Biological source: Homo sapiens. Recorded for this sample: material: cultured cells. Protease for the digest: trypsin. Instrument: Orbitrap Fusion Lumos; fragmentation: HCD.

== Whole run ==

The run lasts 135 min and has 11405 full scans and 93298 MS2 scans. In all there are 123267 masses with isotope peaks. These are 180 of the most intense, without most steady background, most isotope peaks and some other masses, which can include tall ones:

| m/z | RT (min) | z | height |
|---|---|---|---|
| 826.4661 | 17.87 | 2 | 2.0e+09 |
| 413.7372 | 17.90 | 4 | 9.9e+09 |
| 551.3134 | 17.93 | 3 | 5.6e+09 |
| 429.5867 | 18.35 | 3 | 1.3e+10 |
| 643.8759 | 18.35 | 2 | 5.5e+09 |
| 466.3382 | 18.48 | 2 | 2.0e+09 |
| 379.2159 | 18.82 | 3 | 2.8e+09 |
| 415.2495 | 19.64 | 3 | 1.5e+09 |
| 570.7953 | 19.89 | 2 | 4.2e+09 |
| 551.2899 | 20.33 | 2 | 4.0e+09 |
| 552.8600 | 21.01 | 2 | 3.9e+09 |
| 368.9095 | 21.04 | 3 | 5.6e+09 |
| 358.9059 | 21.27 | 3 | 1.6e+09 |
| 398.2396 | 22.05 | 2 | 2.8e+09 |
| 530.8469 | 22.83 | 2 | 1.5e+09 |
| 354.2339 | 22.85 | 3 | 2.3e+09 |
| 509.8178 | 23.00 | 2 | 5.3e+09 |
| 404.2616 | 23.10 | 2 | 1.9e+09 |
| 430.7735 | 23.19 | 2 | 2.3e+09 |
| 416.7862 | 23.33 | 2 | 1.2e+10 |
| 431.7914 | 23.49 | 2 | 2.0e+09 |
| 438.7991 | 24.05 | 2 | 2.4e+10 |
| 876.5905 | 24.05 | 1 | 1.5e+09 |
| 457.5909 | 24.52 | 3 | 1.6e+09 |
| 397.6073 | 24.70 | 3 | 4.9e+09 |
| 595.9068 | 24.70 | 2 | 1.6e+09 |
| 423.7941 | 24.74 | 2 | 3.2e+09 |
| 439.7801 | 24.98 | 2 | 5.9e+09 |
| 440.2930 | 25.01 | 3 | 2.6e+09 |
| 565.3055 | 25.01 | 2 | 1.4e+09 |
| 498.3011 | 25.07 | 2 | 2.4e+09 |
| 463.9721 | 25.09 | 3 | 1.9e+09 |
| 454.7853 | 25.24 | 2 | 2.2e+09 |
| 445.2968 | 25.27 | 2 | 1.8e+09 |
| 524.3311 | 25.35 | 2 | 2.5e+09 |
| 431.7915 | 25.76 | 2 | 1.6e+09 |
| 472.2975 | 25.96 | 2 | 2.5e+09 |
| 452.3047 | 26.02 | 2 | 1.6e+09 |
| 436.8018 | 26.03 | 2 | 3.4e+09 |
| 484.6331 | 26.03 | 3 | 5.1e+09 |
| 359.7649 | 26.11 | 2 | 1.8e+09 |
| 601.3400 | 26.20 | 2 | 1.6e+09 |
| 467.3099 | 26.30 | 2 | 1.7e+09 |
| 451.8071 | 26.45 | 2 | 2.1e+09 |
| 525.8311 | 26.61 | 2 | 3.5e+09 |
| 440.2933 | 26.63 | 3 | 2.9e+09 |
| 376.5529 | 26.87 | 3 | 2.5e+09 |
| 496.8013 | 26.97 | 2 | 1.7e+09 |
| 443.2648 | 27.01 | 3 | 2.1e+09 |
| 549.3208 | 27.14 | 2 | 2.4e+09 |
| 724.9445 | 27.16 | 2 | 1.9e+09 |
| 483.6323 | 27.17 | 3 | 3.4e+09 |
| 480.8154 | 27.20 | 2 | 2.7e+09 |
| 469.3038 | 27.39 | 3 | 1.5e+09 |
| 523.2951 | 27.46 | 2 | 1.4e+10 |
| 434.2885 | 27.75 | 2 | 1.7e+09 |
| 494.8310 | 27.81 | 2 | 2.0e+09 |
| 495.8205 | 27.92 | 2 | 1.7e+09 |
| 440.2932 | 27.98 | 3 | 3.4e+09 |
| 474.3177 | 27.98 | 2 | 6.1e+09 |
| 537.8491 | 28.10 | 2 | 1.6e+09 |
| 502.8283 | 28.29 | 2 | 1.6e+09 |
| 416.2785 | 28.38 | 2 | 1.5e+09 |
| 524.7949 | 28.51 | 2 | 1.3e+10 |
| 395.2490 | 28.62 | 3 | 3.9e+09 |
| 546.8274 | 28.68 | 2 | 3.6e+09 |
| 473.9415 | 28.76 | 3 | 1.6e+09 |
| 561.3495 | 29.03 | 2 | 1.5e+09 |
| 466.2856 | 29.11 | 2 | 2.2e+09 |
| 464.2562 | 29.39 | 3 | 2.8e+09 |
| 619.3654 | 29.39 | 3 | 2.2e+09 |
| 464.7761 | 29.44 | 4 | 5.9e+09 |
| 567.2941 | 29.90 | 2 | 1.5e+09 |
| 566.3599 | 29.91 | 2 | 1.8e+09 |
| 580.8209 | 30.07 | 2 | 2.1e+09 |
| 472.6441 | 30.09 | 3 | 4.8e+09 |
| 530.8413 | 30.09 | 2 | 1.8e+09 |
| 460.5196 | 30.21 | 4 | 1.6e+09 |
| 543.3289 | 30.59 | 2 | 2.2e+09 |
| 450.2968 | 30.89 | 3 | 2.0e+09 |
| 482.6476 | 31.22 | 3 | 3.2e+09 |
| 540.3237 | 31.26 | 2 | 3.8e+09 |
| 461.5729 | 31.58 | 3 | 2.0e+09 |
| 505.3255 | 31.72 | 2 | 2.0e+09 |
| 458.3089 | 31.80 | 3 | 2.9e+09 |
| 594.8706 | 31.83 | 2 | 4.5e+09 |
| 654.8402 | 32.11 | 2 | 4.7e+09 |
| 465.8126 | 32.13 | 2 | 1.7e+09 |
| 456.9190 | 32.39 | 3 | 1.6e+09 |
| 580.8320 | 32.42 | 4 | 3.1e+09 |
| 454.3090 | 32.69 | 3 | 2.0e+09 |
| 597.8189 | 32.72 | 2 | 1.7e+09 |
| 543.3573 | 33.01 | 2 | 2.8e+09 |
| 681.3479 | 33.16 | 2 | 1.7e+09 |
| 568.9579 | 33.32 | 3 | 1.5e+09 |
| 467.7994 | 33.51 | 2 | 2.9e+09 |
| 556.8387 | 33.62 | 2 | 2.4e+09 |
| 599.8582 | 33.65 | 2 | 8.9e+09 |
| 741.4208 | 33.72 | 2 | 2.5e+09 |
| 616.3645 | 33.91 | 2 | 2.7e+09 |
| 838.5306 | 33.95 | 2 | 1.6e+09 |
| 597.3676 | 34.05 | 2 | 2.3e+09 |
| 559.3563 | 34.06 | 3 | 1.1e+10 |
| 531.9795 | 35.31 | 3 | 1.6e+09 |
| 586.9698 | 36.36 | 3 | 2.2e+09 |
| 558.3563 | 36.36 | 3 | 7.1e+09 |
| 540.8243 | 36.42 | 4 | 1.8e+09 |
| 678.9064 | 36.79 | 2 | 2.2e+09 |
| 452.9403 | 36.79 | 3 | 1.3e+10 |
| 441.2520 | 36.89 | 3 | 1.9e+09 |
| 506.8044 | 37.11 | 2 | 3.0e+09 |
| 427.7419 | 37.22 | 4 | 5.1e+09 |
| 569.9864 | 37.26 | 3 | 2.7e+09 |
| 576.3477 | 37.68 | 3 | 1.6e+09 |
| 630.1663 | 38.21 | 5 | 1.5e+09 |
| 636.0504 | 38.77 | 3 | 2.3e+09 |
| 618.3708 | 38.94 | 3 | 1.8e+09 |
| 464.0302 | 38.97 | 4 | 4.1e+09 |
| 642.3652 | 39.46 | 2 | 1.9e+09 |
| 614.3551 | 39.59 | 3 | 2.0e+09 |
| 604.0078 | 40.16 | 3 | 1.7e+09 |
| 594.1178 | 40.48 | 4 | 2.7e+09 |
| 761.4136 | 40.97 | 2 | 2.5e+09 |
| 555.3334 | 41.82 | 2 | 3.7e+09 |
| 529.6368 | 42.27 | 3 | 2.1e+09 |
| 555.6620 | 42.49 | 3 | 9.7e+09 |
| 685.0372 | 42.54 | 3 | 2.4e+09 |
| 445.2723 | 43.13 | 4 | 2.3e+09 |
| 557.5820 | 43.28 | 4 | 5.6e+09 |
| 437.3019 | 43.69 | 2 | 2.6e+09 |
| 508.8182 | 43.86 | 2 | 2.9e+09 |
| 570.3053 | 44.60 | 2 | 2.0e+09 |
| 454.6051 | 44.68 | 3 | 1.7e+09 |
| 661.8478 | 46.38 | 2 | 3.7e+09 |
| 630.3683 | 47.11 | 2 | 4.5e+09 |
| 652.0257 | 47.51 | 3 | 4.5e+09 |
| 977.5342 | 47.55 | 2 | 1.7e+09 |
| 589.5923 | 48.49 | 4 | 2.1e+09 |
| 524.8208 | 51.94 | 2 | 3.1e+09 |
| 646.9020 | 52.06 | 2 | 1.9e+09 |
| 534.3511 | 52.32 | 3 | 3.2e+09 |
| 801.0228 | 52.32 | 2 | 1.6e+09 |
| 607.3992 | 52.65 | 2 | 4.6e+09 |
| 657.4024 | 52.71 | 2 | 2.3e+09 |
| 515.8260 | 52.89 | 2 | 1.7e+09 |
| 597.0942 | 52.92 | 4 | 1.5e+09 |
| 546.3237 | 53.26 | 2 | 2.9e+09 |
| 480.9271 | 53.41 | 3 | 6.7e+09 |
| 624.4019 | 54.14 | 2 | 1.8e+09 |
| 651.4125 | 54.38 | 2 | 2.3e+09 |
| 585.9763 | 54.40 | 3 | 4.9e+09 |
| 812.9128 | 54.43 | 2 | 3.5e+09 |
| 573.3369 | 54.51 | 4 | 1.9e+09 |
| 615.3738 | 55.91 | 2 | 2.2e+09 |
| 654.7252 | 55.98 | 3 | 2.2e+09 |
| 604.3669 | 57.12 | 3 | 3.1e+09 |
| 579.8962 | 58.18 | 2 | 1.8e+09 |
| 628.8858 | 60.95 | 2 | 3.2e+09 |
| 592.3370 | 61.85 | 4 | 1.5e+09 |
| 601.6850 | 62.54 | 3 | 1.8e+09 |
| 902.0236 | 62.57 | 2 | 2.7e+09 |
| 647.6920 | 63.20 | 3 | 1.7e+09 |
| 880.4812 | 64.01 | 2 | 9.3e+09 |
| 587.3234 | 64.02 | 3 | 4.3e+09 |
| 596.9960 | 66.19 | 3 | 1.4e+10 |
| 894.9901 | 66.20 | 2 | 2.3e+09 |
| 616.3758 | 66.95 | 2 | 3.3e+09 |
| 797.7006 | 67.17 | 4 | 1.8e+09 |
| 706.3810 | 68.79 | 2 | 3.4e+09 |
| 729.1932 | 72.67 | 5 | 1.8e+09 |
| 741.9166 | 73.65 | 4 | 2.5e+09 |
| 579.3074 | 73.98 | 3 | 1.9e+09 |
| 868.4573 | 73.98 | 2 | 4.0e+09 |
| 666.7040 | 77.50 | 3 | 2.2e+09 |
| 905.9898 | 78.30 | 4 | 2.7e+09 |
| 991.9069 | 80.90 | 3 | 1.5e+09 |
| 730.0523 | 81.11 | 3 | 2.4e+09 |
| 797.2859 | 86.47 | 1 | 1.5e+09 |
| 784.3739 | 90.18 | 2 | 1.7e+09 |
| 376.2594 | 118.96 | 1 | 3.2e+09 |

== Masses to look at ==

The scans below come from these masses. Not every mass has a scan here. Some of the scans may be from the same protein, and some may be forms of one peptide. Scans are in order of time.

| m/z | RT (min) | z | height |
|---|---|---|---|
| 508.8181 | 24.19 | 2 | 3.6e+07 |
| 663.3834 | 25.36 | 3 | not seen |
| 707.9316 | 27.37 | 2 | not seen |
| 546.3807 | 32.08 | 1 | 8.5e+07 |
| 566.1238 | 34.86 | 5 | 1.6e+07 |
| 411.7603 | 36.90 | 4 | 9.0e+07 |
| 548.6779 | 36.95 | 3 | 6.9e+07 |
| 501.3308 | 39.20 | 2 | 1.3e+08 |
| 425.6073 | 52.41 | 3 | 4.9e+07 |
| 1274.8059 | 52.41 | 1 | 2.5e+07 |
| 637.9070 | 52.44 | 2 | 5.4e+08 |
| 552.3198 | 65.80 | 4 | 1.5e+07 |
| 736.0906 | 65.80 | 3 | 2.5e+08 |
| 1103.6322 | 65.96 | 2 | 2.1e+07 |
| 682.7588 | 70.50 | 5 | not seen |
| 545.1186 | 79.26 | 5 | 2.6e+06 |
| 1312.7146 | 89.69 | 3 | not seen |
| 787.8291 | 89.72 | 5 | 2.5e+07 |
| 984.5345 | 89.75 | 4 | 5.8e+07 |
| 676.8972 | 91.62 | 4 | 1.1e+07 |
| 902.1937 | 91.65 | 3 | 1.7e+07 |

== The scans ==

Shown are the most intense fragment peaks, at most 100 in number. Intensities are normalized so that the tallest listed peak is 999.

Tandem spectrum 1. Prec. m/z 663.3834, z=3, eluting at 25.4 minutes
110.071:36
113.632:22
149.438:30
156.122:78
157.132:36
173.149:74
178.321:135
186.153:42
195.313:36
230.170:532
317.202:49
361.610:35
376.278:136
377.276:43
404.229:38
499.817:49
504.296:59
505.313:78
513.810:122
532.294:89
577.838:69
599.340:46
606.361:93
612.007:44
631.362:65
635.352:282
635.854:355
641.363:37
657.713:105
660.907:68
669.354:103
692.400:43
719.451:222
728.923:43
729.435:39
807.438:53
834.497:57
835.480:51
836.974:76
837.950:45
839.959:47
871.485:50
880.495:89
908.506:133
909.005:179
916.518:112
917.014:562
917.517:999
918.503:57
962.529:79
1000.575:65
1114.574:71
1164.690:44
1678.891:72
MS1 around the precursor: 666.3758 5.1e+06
Plausible peptides: {"(tmt)-SSQHK(tmt)QDLTEK(tmt)": "99%"}
Peak assignments: y1 (376.278) | y2 (505.313) | y3 (606.361) | y4 (719.451) | y6 (962.529) | y8^2 (728.923) | b1 (317.202) | b2 (404.229) | b3 (532.294) | b4 (669.354) | b5^2 (513.810) | b6^2 (577.838) | b7^2 (635.352) | a3 (504.296) | precursor-NH3^3 (657.713) | immonium H (110.071) | tag ion (230.170) | b7^2+i (635.854)

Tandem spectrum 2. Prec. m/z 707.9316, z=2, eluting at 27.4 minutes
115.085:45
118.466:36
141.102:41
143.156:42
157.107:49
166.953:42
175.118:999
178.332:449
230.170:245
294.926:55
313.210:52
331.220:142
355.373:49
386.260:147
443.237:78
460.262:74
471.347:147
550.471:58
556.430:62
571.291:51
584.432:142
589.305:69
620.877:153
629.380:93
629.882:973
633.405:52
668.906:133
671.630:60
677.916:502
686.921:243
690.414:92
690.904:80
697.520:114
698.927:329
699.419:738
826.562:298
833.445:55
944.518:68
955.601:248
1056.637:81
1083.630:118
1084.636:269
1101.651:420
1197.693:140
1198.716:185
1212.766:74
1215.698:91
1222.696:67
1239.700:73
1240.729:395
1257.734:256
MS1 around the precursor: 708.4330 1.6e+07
Plausible peptides: {"LK(tmt)LLEEERR": "99%"}
Peak assignments: y1 (175.118) | y2 (331.220) | y3 (460.262) | y4 (589.305) | y7 (944.518) | b2 (471.347) | b3 (584.432) | b4 (697.520) | b5 (826.562) | b6 (955.601) | b7 (1084.636) | b8 (1240.729) | b8^2 (620.877) | y1-H2O (157.107) | y2-H2O (313.210) | y3-NH3 (443.237) | y4-H2O (571.291) | a3 (556.430) | precursor-H2O^2 (698.927) | precursor-NH3^2 (699.419) | tag ion (230.170)

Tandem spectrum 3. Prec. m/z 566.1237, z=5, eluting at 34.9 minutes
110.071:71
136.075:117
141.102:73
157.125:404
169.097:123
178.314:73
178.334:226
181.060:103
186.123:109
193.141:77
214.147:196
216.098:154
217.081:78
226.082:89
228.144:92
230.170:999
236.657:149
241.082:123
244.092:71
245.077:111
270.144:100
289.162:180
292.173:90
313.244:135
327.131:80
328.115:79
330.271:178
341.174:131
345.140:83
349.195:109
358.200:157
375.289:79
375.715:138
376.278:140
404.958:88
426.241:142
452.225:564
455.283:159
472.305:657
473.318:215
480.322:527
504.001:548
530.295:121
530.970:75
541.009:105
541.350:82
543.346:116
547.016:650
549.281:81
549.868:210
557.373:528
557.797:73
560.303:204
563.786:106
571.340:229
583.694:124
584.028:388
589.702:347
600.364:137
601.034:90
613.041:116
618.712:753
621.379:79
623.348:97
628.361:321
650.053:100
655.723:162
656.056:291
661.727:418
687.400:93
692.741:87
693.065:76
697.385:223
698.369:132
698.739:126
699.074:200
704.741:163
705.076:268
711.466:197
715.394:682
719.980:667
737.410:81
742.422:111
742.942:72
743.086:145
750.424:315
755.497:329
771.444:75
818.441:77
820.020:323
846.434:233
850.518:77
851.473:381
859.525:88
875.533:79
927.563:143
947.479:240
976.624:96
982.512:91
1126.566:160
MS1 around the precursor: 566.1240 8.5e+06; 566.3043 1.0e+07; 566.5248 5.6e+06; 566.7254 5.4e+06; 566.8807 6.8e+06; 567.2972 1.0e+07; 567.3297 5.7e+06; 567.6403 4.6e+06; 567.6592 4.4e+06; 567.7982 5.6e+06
Plausible peptides: {"K(tmt)NQDEESQEAPELLK(tmt)RPK(tmt)": "95%"}
Peak assignments: y1 (376.278) | y6^3 (404.958) | y8^2 (719.980) | y8^3 (480.322) | y9^2 (755.497) | y9^3 (504.001) | y10^2 (820.020) | y10^3 (547.016) | y11^3 (589.702) | y12^2 (927.563) | y12^3 (618.712) | y13^3 (661.727) | y14^3 (704.741) | y15^3 (743.086) | b2 (472.305) | b2^2 (236.657) | b3 (600.364) | b4 (715.394) | b4^2 (358.200) | y8-NH3^2 (711.466) | y11-NH3^2 (875.533) | b2-NH3 (455.283) | b2-NH3^2 (228.144) | b3-NH3^2 (292.173) | b4-H2O (697.385) | b4-NH3 (698.369) | b4-H2O^2 (349.195) | a1 (330.271) | a4 (687.400) | int. AP-CO (141.102) | int. AP (169.097) | int. SQ (216.098) | int. ES (217.081) | int. QD (244.092) | int. DE (245.077) | int. ESQ-H2O (327.131) | int. ESQ (345.140) | tag ion (230.170) | y14^3+i (705.076)

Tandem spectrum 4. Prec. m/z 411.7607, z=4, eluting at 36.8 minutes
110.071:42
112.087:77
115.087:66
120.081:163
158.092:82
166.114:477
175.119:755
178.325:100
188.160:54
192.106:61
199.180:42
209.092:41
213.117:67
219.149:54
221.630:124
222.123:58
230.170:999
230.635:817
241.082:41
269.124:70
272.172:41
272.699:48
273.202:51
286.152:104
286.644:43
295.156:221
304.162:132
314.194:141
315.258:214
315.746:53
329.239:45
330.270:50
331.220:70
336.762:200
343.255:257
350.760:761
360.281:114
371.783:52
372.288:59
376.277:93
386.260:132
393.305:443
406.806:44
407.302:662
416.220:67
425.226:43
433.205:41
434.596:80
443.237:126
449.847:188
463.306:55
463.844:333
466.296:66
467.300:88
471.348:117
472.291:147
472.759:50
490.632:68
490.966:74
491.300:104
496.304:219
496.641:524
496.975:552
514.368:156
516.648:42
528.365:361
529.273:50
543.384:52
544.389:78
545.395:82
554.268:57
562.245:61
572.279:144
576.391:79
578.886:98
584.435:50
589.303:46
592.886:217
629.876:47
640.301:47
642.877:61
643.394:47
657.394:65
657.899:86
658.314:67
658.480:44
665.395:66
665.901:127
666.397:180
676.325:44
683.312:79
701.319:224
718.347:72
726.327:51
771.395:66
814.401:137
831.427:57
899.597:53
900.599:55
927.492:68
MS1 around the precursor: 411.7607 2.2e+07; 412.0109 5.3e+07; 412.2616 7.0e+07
Against scan 2, this peptide measures about 229.17 Da heavier. Shared peaks include scan 2's y1, y2 and y4.
Plausible peptides: {"(tmt)-LK(tmt)LLEEERR": "99%"}
Peak assignments: y1 (175.119) | y2 (331.220) | y2^2 (166.114) | y3^2 (230.635) | y4 (589.303) | y4^2 (295.156) | y5 (718.347) | y6 (831.427) | y6^2 (416.220) | y7^2 (472.759) | y8^3 (434.596) | b1 (343.255) | b2^2 (350.760) | b3^2 (407.302) | b4^2 (463.844) | b5^2 (528.365) | b6^2 (592.886) | y1-NH3 (158.092) | y2-NH3 (314.194) | y3-NH3 (443.237) | y3-H2O^2 (221.630) | y3-NH3^2 (222.123) | y4-NH3 (572.279) | y4-H2O^2 (286.152) | y4-NH3^2 (286.644) | y5-NH3 (701.319) | y6-NH3 (814.401) | y7-NH3 (927.492) | y8-NH3^2 (642.877) | a1 (315.258) | int. K(tmt)L (471.348) | int. K(tmt)LL (584.435) | immonium R-NH3 (112.087) | tag ion (230.170)

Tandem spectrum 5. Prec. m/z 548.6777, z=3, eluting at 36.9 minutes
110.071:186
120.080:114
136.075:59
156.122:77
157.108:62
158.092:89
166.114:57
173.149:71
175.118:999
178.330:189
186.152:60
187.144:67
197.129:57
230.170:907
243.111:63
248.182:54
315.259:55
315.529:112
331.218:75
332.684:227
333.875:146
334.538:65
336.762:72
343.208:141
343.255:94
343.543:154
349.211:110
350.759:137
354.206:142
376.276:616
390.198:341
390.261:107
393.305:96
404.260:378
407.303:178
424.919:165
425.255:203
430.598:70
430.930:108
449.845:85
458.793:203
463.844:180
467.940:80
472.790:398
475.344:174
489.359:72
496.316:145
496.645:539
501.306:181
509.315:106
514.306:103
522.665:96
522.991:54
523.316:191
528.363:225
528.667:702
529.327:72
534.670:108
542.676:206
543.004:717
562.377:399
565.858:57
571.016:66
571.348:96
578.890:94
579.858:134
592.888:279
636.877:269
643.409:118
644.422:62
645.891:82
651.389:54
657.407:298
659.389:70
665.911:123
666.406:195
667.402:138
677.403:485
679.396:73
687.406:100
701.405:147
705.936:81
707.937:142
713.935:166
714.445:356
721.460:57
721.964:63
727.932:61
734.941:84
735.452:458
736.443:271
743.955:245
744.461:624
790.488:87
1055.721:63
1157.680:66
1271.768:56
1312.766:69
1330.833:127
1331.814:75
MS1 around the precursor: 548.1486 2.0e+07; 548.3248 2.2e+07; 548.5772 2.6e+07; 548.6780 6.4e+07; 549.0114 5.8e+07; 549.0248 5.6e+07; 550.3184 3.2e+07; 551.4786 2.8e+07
The same neutral mass as scan 4, at another charge and at about the same time. Shared peaks include scan 4's b2^2, b3^2, b4^2, b5^2, b6^2, y1, y2 and y2^2.
Plausible peptides: {"(tmt)-LK(tmt)LLEEERR": "99%"}
Peak assignments: y1 (175.118) | y2 (331.218) | y2^2 (166.114) | y8^2 (651.389) | b1 (343.255) | b2^2 (350.759) | b3^2 (407.303) | b4^2 (463.844) | b5 (1055.721) | b5^2 (528.363) | b6^2 (592.888) | b7^2 (657.407) | b8^2 (735.452) | y1-H2O (157.108) | y1-NH3 (158.092) | a1 (315.259) | precursor-H2O^3 (542.676) | precursor-NH3^3 (543.004) | tag ion (230.170)

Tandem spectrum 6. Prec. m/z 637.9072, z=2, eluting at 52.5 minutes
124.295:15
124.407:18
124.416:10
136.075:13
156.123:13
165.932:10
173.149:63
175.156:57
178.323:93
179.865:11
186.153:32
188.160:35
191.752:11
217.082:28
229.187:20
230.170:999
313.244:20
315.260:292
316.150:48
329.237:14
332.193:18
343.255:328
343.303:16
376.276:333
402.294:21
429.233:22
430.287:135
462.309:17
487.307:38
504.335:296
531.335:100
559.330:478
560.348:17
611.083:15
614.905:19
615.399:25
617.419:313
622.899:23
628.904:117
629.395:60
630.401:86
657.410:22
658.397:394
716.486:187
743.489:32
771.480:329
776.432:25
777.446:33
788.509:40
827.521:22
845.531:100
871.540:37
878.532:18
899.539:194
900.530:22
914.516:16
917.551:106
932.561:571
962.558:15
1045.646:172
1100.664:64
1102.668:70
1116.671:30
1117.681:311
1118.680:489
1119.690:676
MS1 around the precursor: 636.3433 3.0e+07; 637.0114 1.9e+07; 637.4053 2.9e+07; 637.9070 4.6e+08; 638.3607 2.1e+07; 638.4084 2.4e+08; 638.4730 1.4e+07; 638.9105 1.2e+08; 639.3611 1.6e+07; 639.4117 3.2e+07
Plausible peptides: {"(tmt)-ISEVLQK(tmt)": "99%"}
Peak assignments: y1 (376.276) | y2 (504.335) | y3 (617.419) | y4 (716.486) | y5 (845.531) | y6 (932.561) | b1 (343.255) | b2 (430.287) | b3 (559.330) | b4 (658.397) | b5 (771.480) | b6 (899.539) | y2-NH3 (487.307) | y5-H2O (827.521) | a1 (315.260) | a2 (402.294) | a3 (531.335) | a4 (630.401) | a5 (743.489) | a6 (871.540) | precursor-H2O^2 (628.904) | precursor-NH3^2 (629.395) | int. SE (217.082) | int. SEV (316.150) | int. SEVL (429.233) | tag ion (230.170)

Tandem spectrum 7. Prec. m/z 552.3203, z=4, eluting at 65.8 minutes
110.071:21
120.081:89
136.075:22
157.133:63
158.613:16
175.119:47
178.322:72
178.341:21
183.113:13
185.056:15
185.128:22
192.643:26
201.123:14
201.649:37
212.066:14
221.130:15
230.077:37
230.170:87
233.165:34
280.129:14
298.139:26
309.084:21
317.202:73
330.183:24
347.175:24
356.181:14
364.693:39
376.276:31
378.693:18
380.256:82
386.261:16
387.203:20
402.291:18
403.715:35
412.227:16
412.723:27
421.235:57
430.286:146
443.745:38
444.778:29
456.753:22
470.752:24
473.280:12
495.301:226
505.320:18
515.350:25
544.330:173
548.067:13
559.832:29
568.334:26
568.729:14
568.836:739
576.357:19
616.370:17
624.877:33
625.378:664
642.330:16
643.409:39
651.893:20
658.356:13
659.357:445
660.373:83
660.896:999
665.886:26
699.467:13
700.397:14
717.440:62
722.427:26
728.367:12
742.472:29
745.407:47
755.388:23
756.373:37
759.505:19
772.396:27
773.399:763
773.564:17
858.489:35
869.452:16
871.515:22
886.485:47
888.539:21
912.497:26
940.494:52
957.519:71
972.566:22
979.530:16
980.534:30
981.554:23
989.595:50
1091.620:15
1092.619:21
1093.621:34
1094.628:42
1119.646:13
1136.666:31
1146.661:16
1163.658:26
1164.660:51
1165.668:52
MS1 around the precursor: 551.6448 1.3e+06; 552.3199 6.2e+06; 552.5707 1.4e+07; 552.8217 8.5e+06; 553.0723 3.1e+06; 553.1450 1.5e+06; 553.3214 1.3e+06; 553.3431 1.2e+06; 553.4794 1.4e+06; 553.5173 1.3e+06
Plausible peptides: {"(tmt)-SINDNIAIFTEVQK(tmt)R": "99%"}
Peak assignments: y1 (175.119) | y4 (759.505) | y4^2 (380.256) | y5 (888.539) | y5^2 (444.778) | y6 (989.595) | y6^2 (495.301) | y7 (1136.666) | y7^2 (568.836) | y8^2 (625.378) | y9^2 (660.896) | y10^2 (717.440) | b1 (317.202) | b2 (430.286) | b3 (544.330) | b4 (659.357) | b5 (773.399) | b6 (886.485) | b7 (957.519) | y2-NH3 (515.350) | y3-NH3 (643.409) | y4-NH3 (742.472) | y5-NH3 (871.515) | y6-NH3 (972.566) | y7-NH3 (1119.646) | y7-H2O^2 (559.832) | y8-H2O^2 (616.370) | y9-H2O^2 (651.893) | b4-NH3 (642.330) | b5-H2O (755.388) | b5-NH3 (756.373) | b6-NH3 (869.452) | b7-NH3 (940.494) | a2 (402.291) | a5 (745.407) | a6 (858.489) | precursor-NH3^4 (548.067) | int. IA-CO (157.133) | int. IA (185.128) | int. ND (230.077) | immonium F (120.081) | tag ion (230.170)

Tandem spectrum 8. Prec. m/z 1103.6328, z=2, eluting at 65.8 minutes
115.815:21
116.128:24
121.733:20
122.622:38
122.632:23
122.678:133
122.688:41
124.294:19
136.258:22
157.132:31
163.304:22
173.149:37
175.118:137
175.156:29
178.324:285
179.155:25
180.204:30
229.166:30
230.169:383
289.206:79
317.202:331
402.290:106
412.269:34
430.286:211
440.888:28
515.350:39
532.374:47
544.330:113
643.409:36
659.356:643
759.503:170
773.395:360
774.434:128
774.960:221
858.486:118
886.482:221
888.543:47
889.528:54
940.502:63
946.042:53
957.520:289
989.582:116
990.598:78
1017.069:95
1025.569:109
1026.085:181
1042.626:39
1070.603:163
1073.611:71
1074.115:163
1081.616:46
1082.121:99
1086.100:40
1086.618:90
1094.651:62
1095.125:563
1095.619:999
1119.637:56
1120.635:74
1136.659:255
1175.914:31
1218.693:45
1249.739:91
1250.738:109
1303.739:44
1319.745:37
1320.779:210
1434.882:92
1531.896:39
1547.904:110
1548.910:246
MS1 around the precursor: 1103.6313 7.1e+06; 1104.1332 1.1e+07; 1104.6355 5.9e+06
Same neutral mass as scan 7, at another charge and at about the same time. Recurring here: that scan's b5, b6, b7, y1, y4, y5, y6 and y7.
Plausible peptides: {"(tmt)-SINDNIAIFTEVQK(tmt)R": "99%"}
Peak assignments: y1 (175.118) | y2 (532.374) | y4 (759.503) | y5 (888.543) | y6 (989.582) | y7 (1136.659) | y8 (1249.739) | y9 (1320.779) | y11 (1547.904) | b1 (317.202) | b2 (430.286) | b3 (544.330) | b4 (659.356) | b5 (773.395) | b6 (886.482) | b7 (957.520) | b8 (1070.603) | y2-NH3 (515.350) | y3-NH3 (643.409) | y7-NH3 (1119.637) | y9-NH3 (1303.739) | b2-H2O (412.269) | b7-NH3 (940.502) | a1 (289.206) | a2 (402.290) | a6 (858.486) | precursor-NH3^2 (1095.125) | tag ion (230.169) | precursor-NH3^2+i (1095.619) | y7-NH3+i (1120.635) | y8+i (1250.738)

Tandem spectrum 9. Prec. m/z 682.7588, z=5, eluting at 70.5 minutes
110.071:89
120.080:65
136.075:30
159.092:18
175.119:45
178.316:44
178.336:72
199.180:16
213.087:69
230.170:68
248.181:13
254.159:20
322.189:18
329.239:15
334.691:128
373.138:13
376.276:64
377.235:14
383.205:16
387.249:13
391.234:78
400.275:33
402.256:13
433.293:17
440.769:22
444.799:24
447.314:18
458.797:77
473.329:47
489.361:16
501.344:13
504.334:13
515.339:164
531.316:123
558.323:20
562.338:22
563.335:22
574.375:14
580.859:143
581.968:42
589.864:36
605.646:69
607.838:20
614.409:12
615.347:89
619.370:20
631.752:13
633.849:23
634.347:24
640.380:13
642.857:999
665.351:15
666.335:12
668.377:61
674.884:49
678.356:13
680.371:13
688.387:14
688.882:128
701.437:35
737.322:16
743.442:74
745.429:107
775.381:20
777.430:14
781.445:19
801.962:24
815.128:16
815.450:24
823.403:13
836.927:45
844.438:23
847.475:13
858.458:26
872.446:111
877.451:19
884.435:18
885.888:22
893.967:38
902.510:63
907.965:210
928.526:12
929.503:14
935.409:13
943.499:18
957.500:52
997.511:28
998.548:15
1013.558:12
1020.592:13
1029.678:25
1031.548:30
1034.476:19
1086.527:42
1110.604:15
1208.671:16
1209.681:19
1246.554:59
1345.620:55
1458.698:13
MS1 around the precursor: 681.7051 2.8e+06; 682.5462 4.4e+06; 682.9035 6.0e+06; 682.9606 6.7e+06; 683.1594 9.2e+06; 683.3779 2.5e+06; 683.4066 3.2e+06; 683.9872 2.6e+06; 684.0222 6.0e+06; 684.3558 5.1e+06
Plausible peptides: {"(tmt)-VAMHLVC(cam)PSRYEAAVPDPREPGEFALLR": "99%"}
Peak assignments: y1 (175.119) | y8 (902.510) | y9 (1031.548) | y11^2 (642.857) | b1 (329.239) | b2 (400.275) | b3 (531.316) | b4 (668.377) | b4^2 (334.691) | b5^2 (391.234) | b6^2 (440.769) | b12^2 (836.927) | b13^2 (872.446) | b13^3 (581.968) | b14^2 (907.965) | b14^3 (605.646) | b15^2 (957.500) | y11-H2O^2 (633.849) | y11-NH3^2 (634.347) | b16-NH3^2 (997.511) | a4 (640.380) | int. PD (213.087) | int. PR (254.159) | int. PRE (383.205) | immonium H (110.071) | immonium F (120.080) | immonium Y (136.075) | tag ion (230.170)

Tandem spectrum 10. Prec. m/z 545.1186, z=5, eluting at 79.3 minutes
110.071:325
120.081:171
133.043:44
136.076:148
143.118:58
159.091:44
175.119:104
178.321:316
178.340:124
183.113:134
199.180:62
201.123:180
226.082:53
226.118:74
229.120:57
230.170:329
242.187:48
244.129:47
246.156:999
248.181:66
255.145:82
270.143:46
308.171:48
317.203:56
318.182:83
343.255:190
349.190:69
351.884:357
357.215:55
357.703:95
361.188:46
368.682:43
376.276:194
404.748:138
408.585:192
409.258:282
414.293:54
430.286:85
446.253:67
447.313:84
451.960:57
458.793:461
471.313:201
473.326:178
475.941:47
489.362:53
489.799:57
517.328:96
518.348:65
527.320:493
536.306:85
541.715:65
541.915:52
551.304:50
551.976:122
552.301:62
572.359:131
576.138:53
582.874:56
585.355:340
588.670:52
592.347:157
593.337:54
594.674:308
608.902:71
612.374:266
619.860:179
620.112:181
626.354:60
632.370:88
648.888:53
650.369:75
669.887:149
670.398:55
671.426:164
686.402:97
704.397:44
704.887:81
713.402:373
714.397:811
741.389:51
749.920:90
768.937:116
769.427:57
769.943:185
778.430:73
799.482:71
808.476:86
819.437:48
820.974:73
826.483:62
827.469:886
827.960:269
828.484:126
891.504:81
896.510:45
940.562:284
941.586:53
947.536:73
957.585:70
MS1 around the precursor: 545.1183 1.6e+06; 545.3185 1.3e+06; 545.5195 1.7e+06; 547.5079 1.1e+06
Plausible peptides: {"LQNEILK(tmt)DLSDGIHVVK(tmt)DAR": "99%"}
Peak assignments: y1 (175.119) | y2 (246.156) | y3 (361.188) | y5^2 (409.258) | y6^2 (458.793) | y7^2 (527.320) | y7^3 (351.884) | y9^2 (612.374) | y9^3 (408.585) | y10^2 (669.887) | y11^2 (713.402) | y11^3 (475.941) | y12^2 (769.943) | y13^2 (827.469) | y13^3 (551.976) | b8^2 (592.347) | b9^2 (648.888) | b11^2 (749.920) | b12^2 (778.430) | y11-H2O^2 (704.397) | y11-NH3^2 (704.887) | b12-H2O^2 (769.427) | precursor-NH3^5 (541.715) | int. LS-H2O (183.113) | int. LS (201.123) | int. DL (229.120) | int. GIH (308.171) | int. VK(tmt)D (572.359) | int. VVK(tmt)D (671.426) | immonium H (110.071) | tag ion (230.170) | precursor-NH3^5+i (541.915)

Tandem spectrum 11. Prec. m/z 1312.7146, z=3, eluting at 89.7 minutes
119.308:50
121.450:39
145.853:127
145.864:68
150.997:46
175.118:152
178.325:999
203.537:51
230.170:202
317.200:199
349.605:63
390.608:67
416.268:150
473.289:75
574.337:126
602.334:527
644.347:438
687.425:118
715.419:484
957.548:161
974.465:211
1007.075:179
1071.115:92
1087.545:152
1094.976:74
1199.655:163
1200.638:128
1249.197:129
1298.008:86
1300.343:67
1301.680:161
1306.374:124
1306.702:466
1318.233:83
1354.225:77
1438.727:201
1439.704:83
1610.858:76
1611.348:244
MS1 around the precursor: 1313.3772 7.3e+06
Plausible peptides: {"(tmt)-SVGELPSTVESLQK(tmt)VQEQVHTLLSQDQAQAAR via the M+1 peak": "99%"}
Peak assignments: y1 (175.118) | y6 (644.347) | y9 (974.465) | y10 (1087.545) | y11 (1200.638) | y12 (1301.680) | y13 (1438.727) | y22^2 (1354.225) | y27^2 (1610.858) | b1 (317.200) | b2 (416.268) | b3 (473.289) | b4 (602.334) | b5 (715.419) | b14^2 (957.548) | b15^2 (1007.075) | b16^2 (1071.115) | b18^2 (1199.655) | b19^2 (1249.197) | a4 (574.337) | a5 (687.425) | precursor-H2O^3 (1306.374) | precursor-NH3^3 (1306.702) | tag ion (230.170) | y27^2+i (1611.348)

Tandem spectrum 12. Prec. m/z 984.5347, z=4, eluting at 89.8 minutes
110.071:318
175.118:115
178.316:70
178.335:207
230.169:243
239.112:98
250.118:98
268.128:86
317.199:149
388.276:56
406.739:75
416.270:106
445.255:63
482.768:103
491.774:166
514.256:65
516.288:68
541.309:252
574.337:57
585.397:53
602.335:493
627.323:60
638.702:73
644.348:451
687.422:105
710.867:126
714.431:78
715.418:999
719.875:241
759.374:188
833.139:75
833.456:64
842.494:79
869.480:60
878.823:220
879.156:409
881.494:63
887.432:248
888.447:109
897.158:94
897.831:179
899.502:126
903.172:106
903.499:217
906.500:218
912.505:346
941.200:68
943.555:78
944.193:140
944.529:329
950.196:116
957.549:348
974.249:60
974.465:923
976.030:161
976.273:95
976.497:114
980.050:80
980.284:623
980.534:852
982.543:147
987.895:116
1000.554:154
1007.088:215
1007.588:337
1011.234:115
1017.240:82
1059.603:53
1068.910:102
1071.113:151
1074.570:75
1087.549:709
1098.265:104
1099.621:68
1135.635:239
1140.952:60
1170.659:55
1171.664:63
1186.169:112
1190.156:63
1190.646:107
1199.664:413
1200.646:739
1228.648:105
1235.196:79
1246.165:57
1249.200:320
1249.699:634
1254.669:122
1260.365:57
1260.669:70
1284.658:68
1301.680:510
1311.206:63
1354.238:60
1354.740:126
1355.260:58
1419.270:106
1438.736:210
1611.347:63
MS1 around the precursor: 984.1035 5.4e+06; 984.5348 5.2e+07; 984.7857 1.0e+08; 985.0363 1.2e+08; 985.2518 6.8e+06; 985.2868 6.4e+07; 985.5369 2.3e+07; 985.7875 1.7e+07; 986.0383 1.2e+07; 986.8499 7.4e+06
Plausible peptides: {"(tmt)-SVGELPSTVESLQK(tmt)VQEQVHTLLSQDQAQAAR": "99%"}
Peak assignments: y1 (175.118) | y4 (445.255) | y5 (516.288) | y6 (644.348) | y7 (759.374) | y8 (887.432) | y9 (974.465) | y10 (1087.549) | y11 (1200.646) | y12 (1301.680) | y13 (1438.736) | y13^2 (719.875) | y19^2 (1190.156) | y22^2 (1354.238) | b1 (317.199) | b2 (416.270) | b4 (602.335) | b5 (715.418) | b7 (899.502) | b8 (1000.554) | b9 (1099.621) | b14^2 (957.549) | b15^2 (1007.088) | b16^2 (1071.113) | b17^2 (1135.635) | b18^2 (1199.664) | b19^2 (1249.200) | b20^3 (878.823) | b21^3 (912.505) | b22^3 (950.196) | b23^3 (987.895) | y6-NH3 (627.323) | y12-NH3 (1284.658) | y13-H2O^2 (710.867) | b7-H2O (881.494) | b8-H2O (982.543) | a2 (388.276) | a4 (574.337) | a5 (687.422) | precursor-NH3^4 (980.284) | int. HT (239.112) | int. K(tmt)VQE (714.431) | immonium H (110.071) | tag ion (230.169) | b20^3+i (879.156) | precursor-NH3^4+i (980.534) | b15^2+i (1007.588) | b19^2+i (1249.699) | y22^2+i (1354.740)

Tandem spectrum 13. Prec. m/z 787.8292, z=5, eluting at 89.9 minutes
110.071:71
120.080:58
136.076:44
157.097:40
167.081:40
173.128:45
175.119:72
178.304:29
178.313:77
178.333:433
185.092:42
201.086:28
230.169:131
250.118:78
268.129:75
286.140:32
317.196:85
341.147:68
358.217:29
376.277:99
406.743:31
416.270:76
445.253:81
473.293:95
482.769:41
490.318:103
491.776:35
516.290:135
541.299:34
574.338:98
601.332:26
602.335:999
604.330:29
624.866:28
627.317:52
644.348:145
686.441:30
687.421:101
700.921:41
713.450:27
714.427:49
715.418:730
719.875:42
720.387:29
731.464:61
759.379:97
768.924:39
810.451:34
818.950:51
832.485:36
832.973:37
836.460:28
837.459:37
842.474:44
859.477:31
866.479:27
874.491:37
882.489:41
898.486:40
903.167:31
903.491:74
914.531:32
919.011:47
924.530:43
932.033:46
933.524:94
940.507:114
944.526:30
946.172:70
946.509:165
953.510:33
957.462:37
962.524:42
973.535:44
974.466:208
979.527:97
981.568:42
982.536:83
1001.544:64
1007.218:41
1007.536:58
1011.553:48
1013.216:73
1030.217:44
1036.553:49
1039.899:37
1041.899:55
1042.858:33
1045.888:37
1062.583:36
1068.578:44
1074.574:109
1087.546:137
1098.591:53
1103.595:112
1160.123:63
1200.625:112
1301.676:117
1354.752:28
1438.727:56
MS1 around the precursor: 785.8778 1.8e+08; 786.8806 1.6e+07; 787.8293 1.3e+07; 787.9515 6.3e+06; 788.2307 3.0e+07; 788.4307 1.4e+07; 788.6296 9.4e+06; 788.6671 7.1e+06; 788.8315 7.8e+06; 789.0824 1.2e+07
Same neutral mass as scan 12, in a different charge state and at about the same time. Recurring here: scan 12's y6, y7, y9, y10, y11, y12, y13 and y13^2.
Plausible peptides: {"(tmt)-SVGELPSTVESLQK(tmt)VQEQVHTLLSQDQAQAAR": "99%"}
Peak assignments: y1 (175.119) | y4 (445.253) | y5 (516.290) | y6 (644.348) | y7 (759.379) | y9 (974.466) | y10 (1087.546) | y11 (1200.625) | y12 (1301.676) | y13 (1438.727) | y13^2 (719.875) | y20^3 (836.460) | y22^3 (903.167) | y23^3 (946.172) | y26^3 (1041.899) | b2 (416.270) | b3 (473.293) | b4 (602.335) | b5 (715.418) | y6-NH3 (627.317) | b8-H2O (982.536) | a4 (574.338) | a5 (687.421) | int. VG (157.097) | int. PS-H2O (167.081) | int. PS (185.092) | int. VGE-H2O (268.129) | int. VGE (286.140) | int. SLQK(tmt) (686.441) | int. QK(tmt)VQ (713.450) | immonium H (110.071) | tag ion (230.169) | y23^3+i (946.509)

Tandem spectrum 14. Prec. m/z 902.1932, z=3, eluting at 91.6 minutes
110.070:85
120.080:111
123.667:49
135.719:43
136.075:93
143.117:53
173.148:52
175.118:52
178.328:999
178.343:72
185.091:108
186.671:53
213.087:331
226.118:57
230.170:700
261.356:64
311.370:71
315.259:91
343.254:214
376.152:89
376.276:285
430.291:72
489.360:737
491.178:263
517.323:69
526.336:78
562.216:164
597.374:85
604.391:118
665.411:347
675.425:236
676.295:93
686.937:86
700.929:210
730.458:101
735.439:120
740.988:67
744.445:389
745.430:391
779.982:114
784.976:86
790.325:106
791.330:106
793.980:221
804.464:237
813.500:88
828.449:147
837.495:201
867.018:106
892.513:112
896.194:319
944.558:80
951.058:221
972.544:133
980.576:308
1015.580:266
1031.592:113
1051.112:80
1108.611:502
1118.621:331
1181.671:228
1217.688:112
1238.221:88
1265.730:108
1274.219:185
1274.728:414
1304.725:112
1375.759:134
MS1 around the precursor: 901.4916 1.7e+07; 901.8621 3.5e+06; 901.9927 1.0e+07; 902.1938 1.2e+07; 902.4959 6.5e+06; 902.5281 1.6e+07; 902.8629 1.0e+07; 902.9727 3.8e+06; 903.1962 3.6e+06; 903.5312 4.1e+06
Plausible peptides: {"(tmt)-LSSLDNLK(tmt)ASVSQVEADLK(tmt)": "99%"}
Peak assignments: y1 (376.276) | y2 (489.360) | y3 (604.391) | y4 (675.425) | y5 (804.464) | y7 (1031.592) | y8 (1118.621) | y9 (1217.688) | y10 (1304.725) | y11 (1375.759) | y12^2 (867.018) | y14^2 (980.576) | y18^2 (1181.671) | b1 (343.254) | b2 (430.291) | b3 (517.323) | b5 (745.430) | b8^2 (665.411) | b9^2 (700.929) | b10^2 (744.445) | b11^2 (793.980) | b12^2 (837.495) | b14^2 (951.058) | b15^2 (1015.580) | b17^2 (1108.611) | b10-H2O^2 (735.439) | b11-H2O^2 (784.976) | b13-H2O^2 (892.513) | a1 (315.259) | precursor-H2O^3 (896.194) | tag ion (230.170)

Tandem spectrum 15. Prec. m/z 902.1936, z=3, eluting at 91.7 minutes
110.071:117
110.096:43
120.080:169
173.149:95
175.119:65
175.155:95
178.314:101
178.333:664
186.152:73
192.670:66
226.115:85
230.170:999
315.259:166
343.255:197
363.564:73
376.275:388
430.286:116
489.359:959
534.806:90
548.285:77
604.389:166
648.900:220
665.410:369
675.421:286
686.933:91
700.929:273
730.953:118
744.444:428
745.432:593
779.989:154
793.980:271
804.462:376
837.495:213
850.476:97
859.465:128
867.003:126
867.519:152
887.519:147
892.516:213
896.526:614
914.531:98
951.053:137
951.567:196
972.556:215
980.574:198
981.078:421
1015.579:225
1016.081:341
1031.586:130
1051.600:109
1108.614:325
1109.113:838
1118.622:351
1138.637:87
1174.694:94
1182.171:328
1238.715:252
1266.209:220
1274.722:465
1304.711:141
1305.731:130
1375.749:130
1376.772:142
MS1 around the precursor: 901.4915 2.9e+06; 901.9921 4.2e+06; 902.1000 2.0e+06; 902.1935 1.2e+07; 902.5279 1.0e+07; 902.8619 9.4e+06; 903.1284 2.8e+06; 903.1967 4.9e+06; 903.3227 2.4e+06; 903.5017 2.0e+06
Same precursor as scan 14 and at about the same time. Shared peaks include scan 14's y4, y5, y7, y8, y10, y11, y12^2 and y14^2.
Plausible peptides: {"(tmt)-LSSLDNLK(tmt)ASVSQVEADLK(tmt)": "99%"}
Peak assignments: y1 (376.275) | y2 (489.359) | y3 (604.389) | y4 (675.421) | y5 (804.462) | y7 (1031.586) | y8 (1118.622) | y10 (1304.711) | y11 (1375.749) | y12^2 (867.003) | y14^2 (980.574) | b1 (343.255) | b2 (430.286) | b5 (745.432) | b6 (859.465) | b7 (972.556) | b8^2 (665.410) | b9^2 (700.929) | b10^2 (744.444) | b11^2 (793.980) | b12^2 (837.495) | b14^2 (951.053) | b15^2 (1015.579) | b17^2 (1108.614) | b13-H2O^2 (892.516) | a1 (315.259) | precursor-NH3^3 (896.526) | tag ion (230.170) | y14^2+i (981.078) | b15^2+i (1016.081) | b17^2+i (1109.113)

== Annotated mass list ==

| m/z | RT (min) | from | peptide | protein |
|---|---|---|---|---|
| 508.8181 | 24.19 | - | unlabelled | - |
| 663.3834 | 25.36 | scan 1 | (tmt)-SSQHK(tmt)QDLTEK(tmt) | CKAP4 |
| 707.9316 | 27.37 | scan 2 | LK(tmt)LLEEERR | ABCF1 |
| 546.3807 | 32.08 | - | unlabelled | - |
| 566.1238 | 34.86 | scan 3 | K(tmt)NQDEESQEAPELLK(tmt)RPK(tmt) | ABCF1 |
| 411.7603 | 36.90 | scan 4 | (tmt)-LK(tmt)LLEEERR | ABCF1 |
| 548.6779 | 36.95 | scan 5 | (tmt)-LK(tmt)LLEEERR | ABCF1 |
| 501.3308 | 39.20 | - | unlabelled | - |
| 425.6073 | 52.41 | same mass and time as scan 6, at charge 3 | (tmt)-ISEVLQK(tmt) | CKAP4 |
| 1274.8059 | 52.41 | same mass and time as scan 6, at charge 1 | (tmt)-ISEVLQK(tmt) | CKAP4 |
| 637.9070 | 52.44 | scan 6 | (tmt)-ISEVLQK(tmt) | CKAP4 |
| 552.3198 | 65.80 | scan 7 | (tmt)-SINDNIAIFTEVQK(tmt)R | CKAP4 |
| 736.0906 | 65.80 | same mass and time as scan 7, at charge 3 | (tmt)-SINDNIAIFTEVQK(tmt)R | CKAP4 |
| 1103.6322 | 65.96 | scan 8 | (tmt)-SINDNIAIFTEVQK(tmt)R | CKAP4 |
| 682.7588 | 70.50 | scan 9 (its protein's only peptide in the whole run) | (tmt)-VAMHLVC(cam)PSRYEAAVPDPREPGEFALLR | B4GAT1 (rests on one peptide) |
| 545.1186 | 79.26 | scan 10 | LQNEILK(tmt)DLSDGIHVVK(tmt)DAR | CKAP4 |
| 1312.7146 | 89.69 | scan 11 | (tmt)-SVGELPSTVESLQK(tmt)VQEQVHTLLSQDQAQAAR via the M+1 peak | CKAP4 |
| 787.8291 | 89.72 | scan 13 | (tmt)-SVGELPSTVESLQK(tmt)VQEQVHTLLSQDQAQAAR | CKAP4 |
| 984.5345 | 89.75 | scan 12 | (tmt)-SVGELPSTVESLQK(tmt)VQEQVHTLLSQDQAQAAR | CKAP4 |
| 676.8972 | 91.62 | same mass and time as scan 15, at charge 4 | (tmt)-LSSLDNLK(tmt)ASVSQVEADLK(tmt) | CKAP4 |
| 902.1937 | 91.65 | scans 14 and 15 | (tmt)-LSSLDNLK(tmt)ASVSQVEADLK(tmt) | CKAP4 |

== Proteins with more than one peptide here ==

- Scans 1, 6, 7, 8, 10, 11, 12, 13, 14 and 15: 6 peptides of Cytoskeleton-associated protein 4 (CKAP4, Q07065). These scans cover residues 178-188, 200-226, 247-261, 492-523 and 533-551 of its 602 residues.
- Scans 2, 3, 4 and 5: 2 peptides of ATP-binding cassette sub-family F member 1 (ABCF1, Q8NE71). These scans cover residues 388-396 and 589-606 of its 845 residues.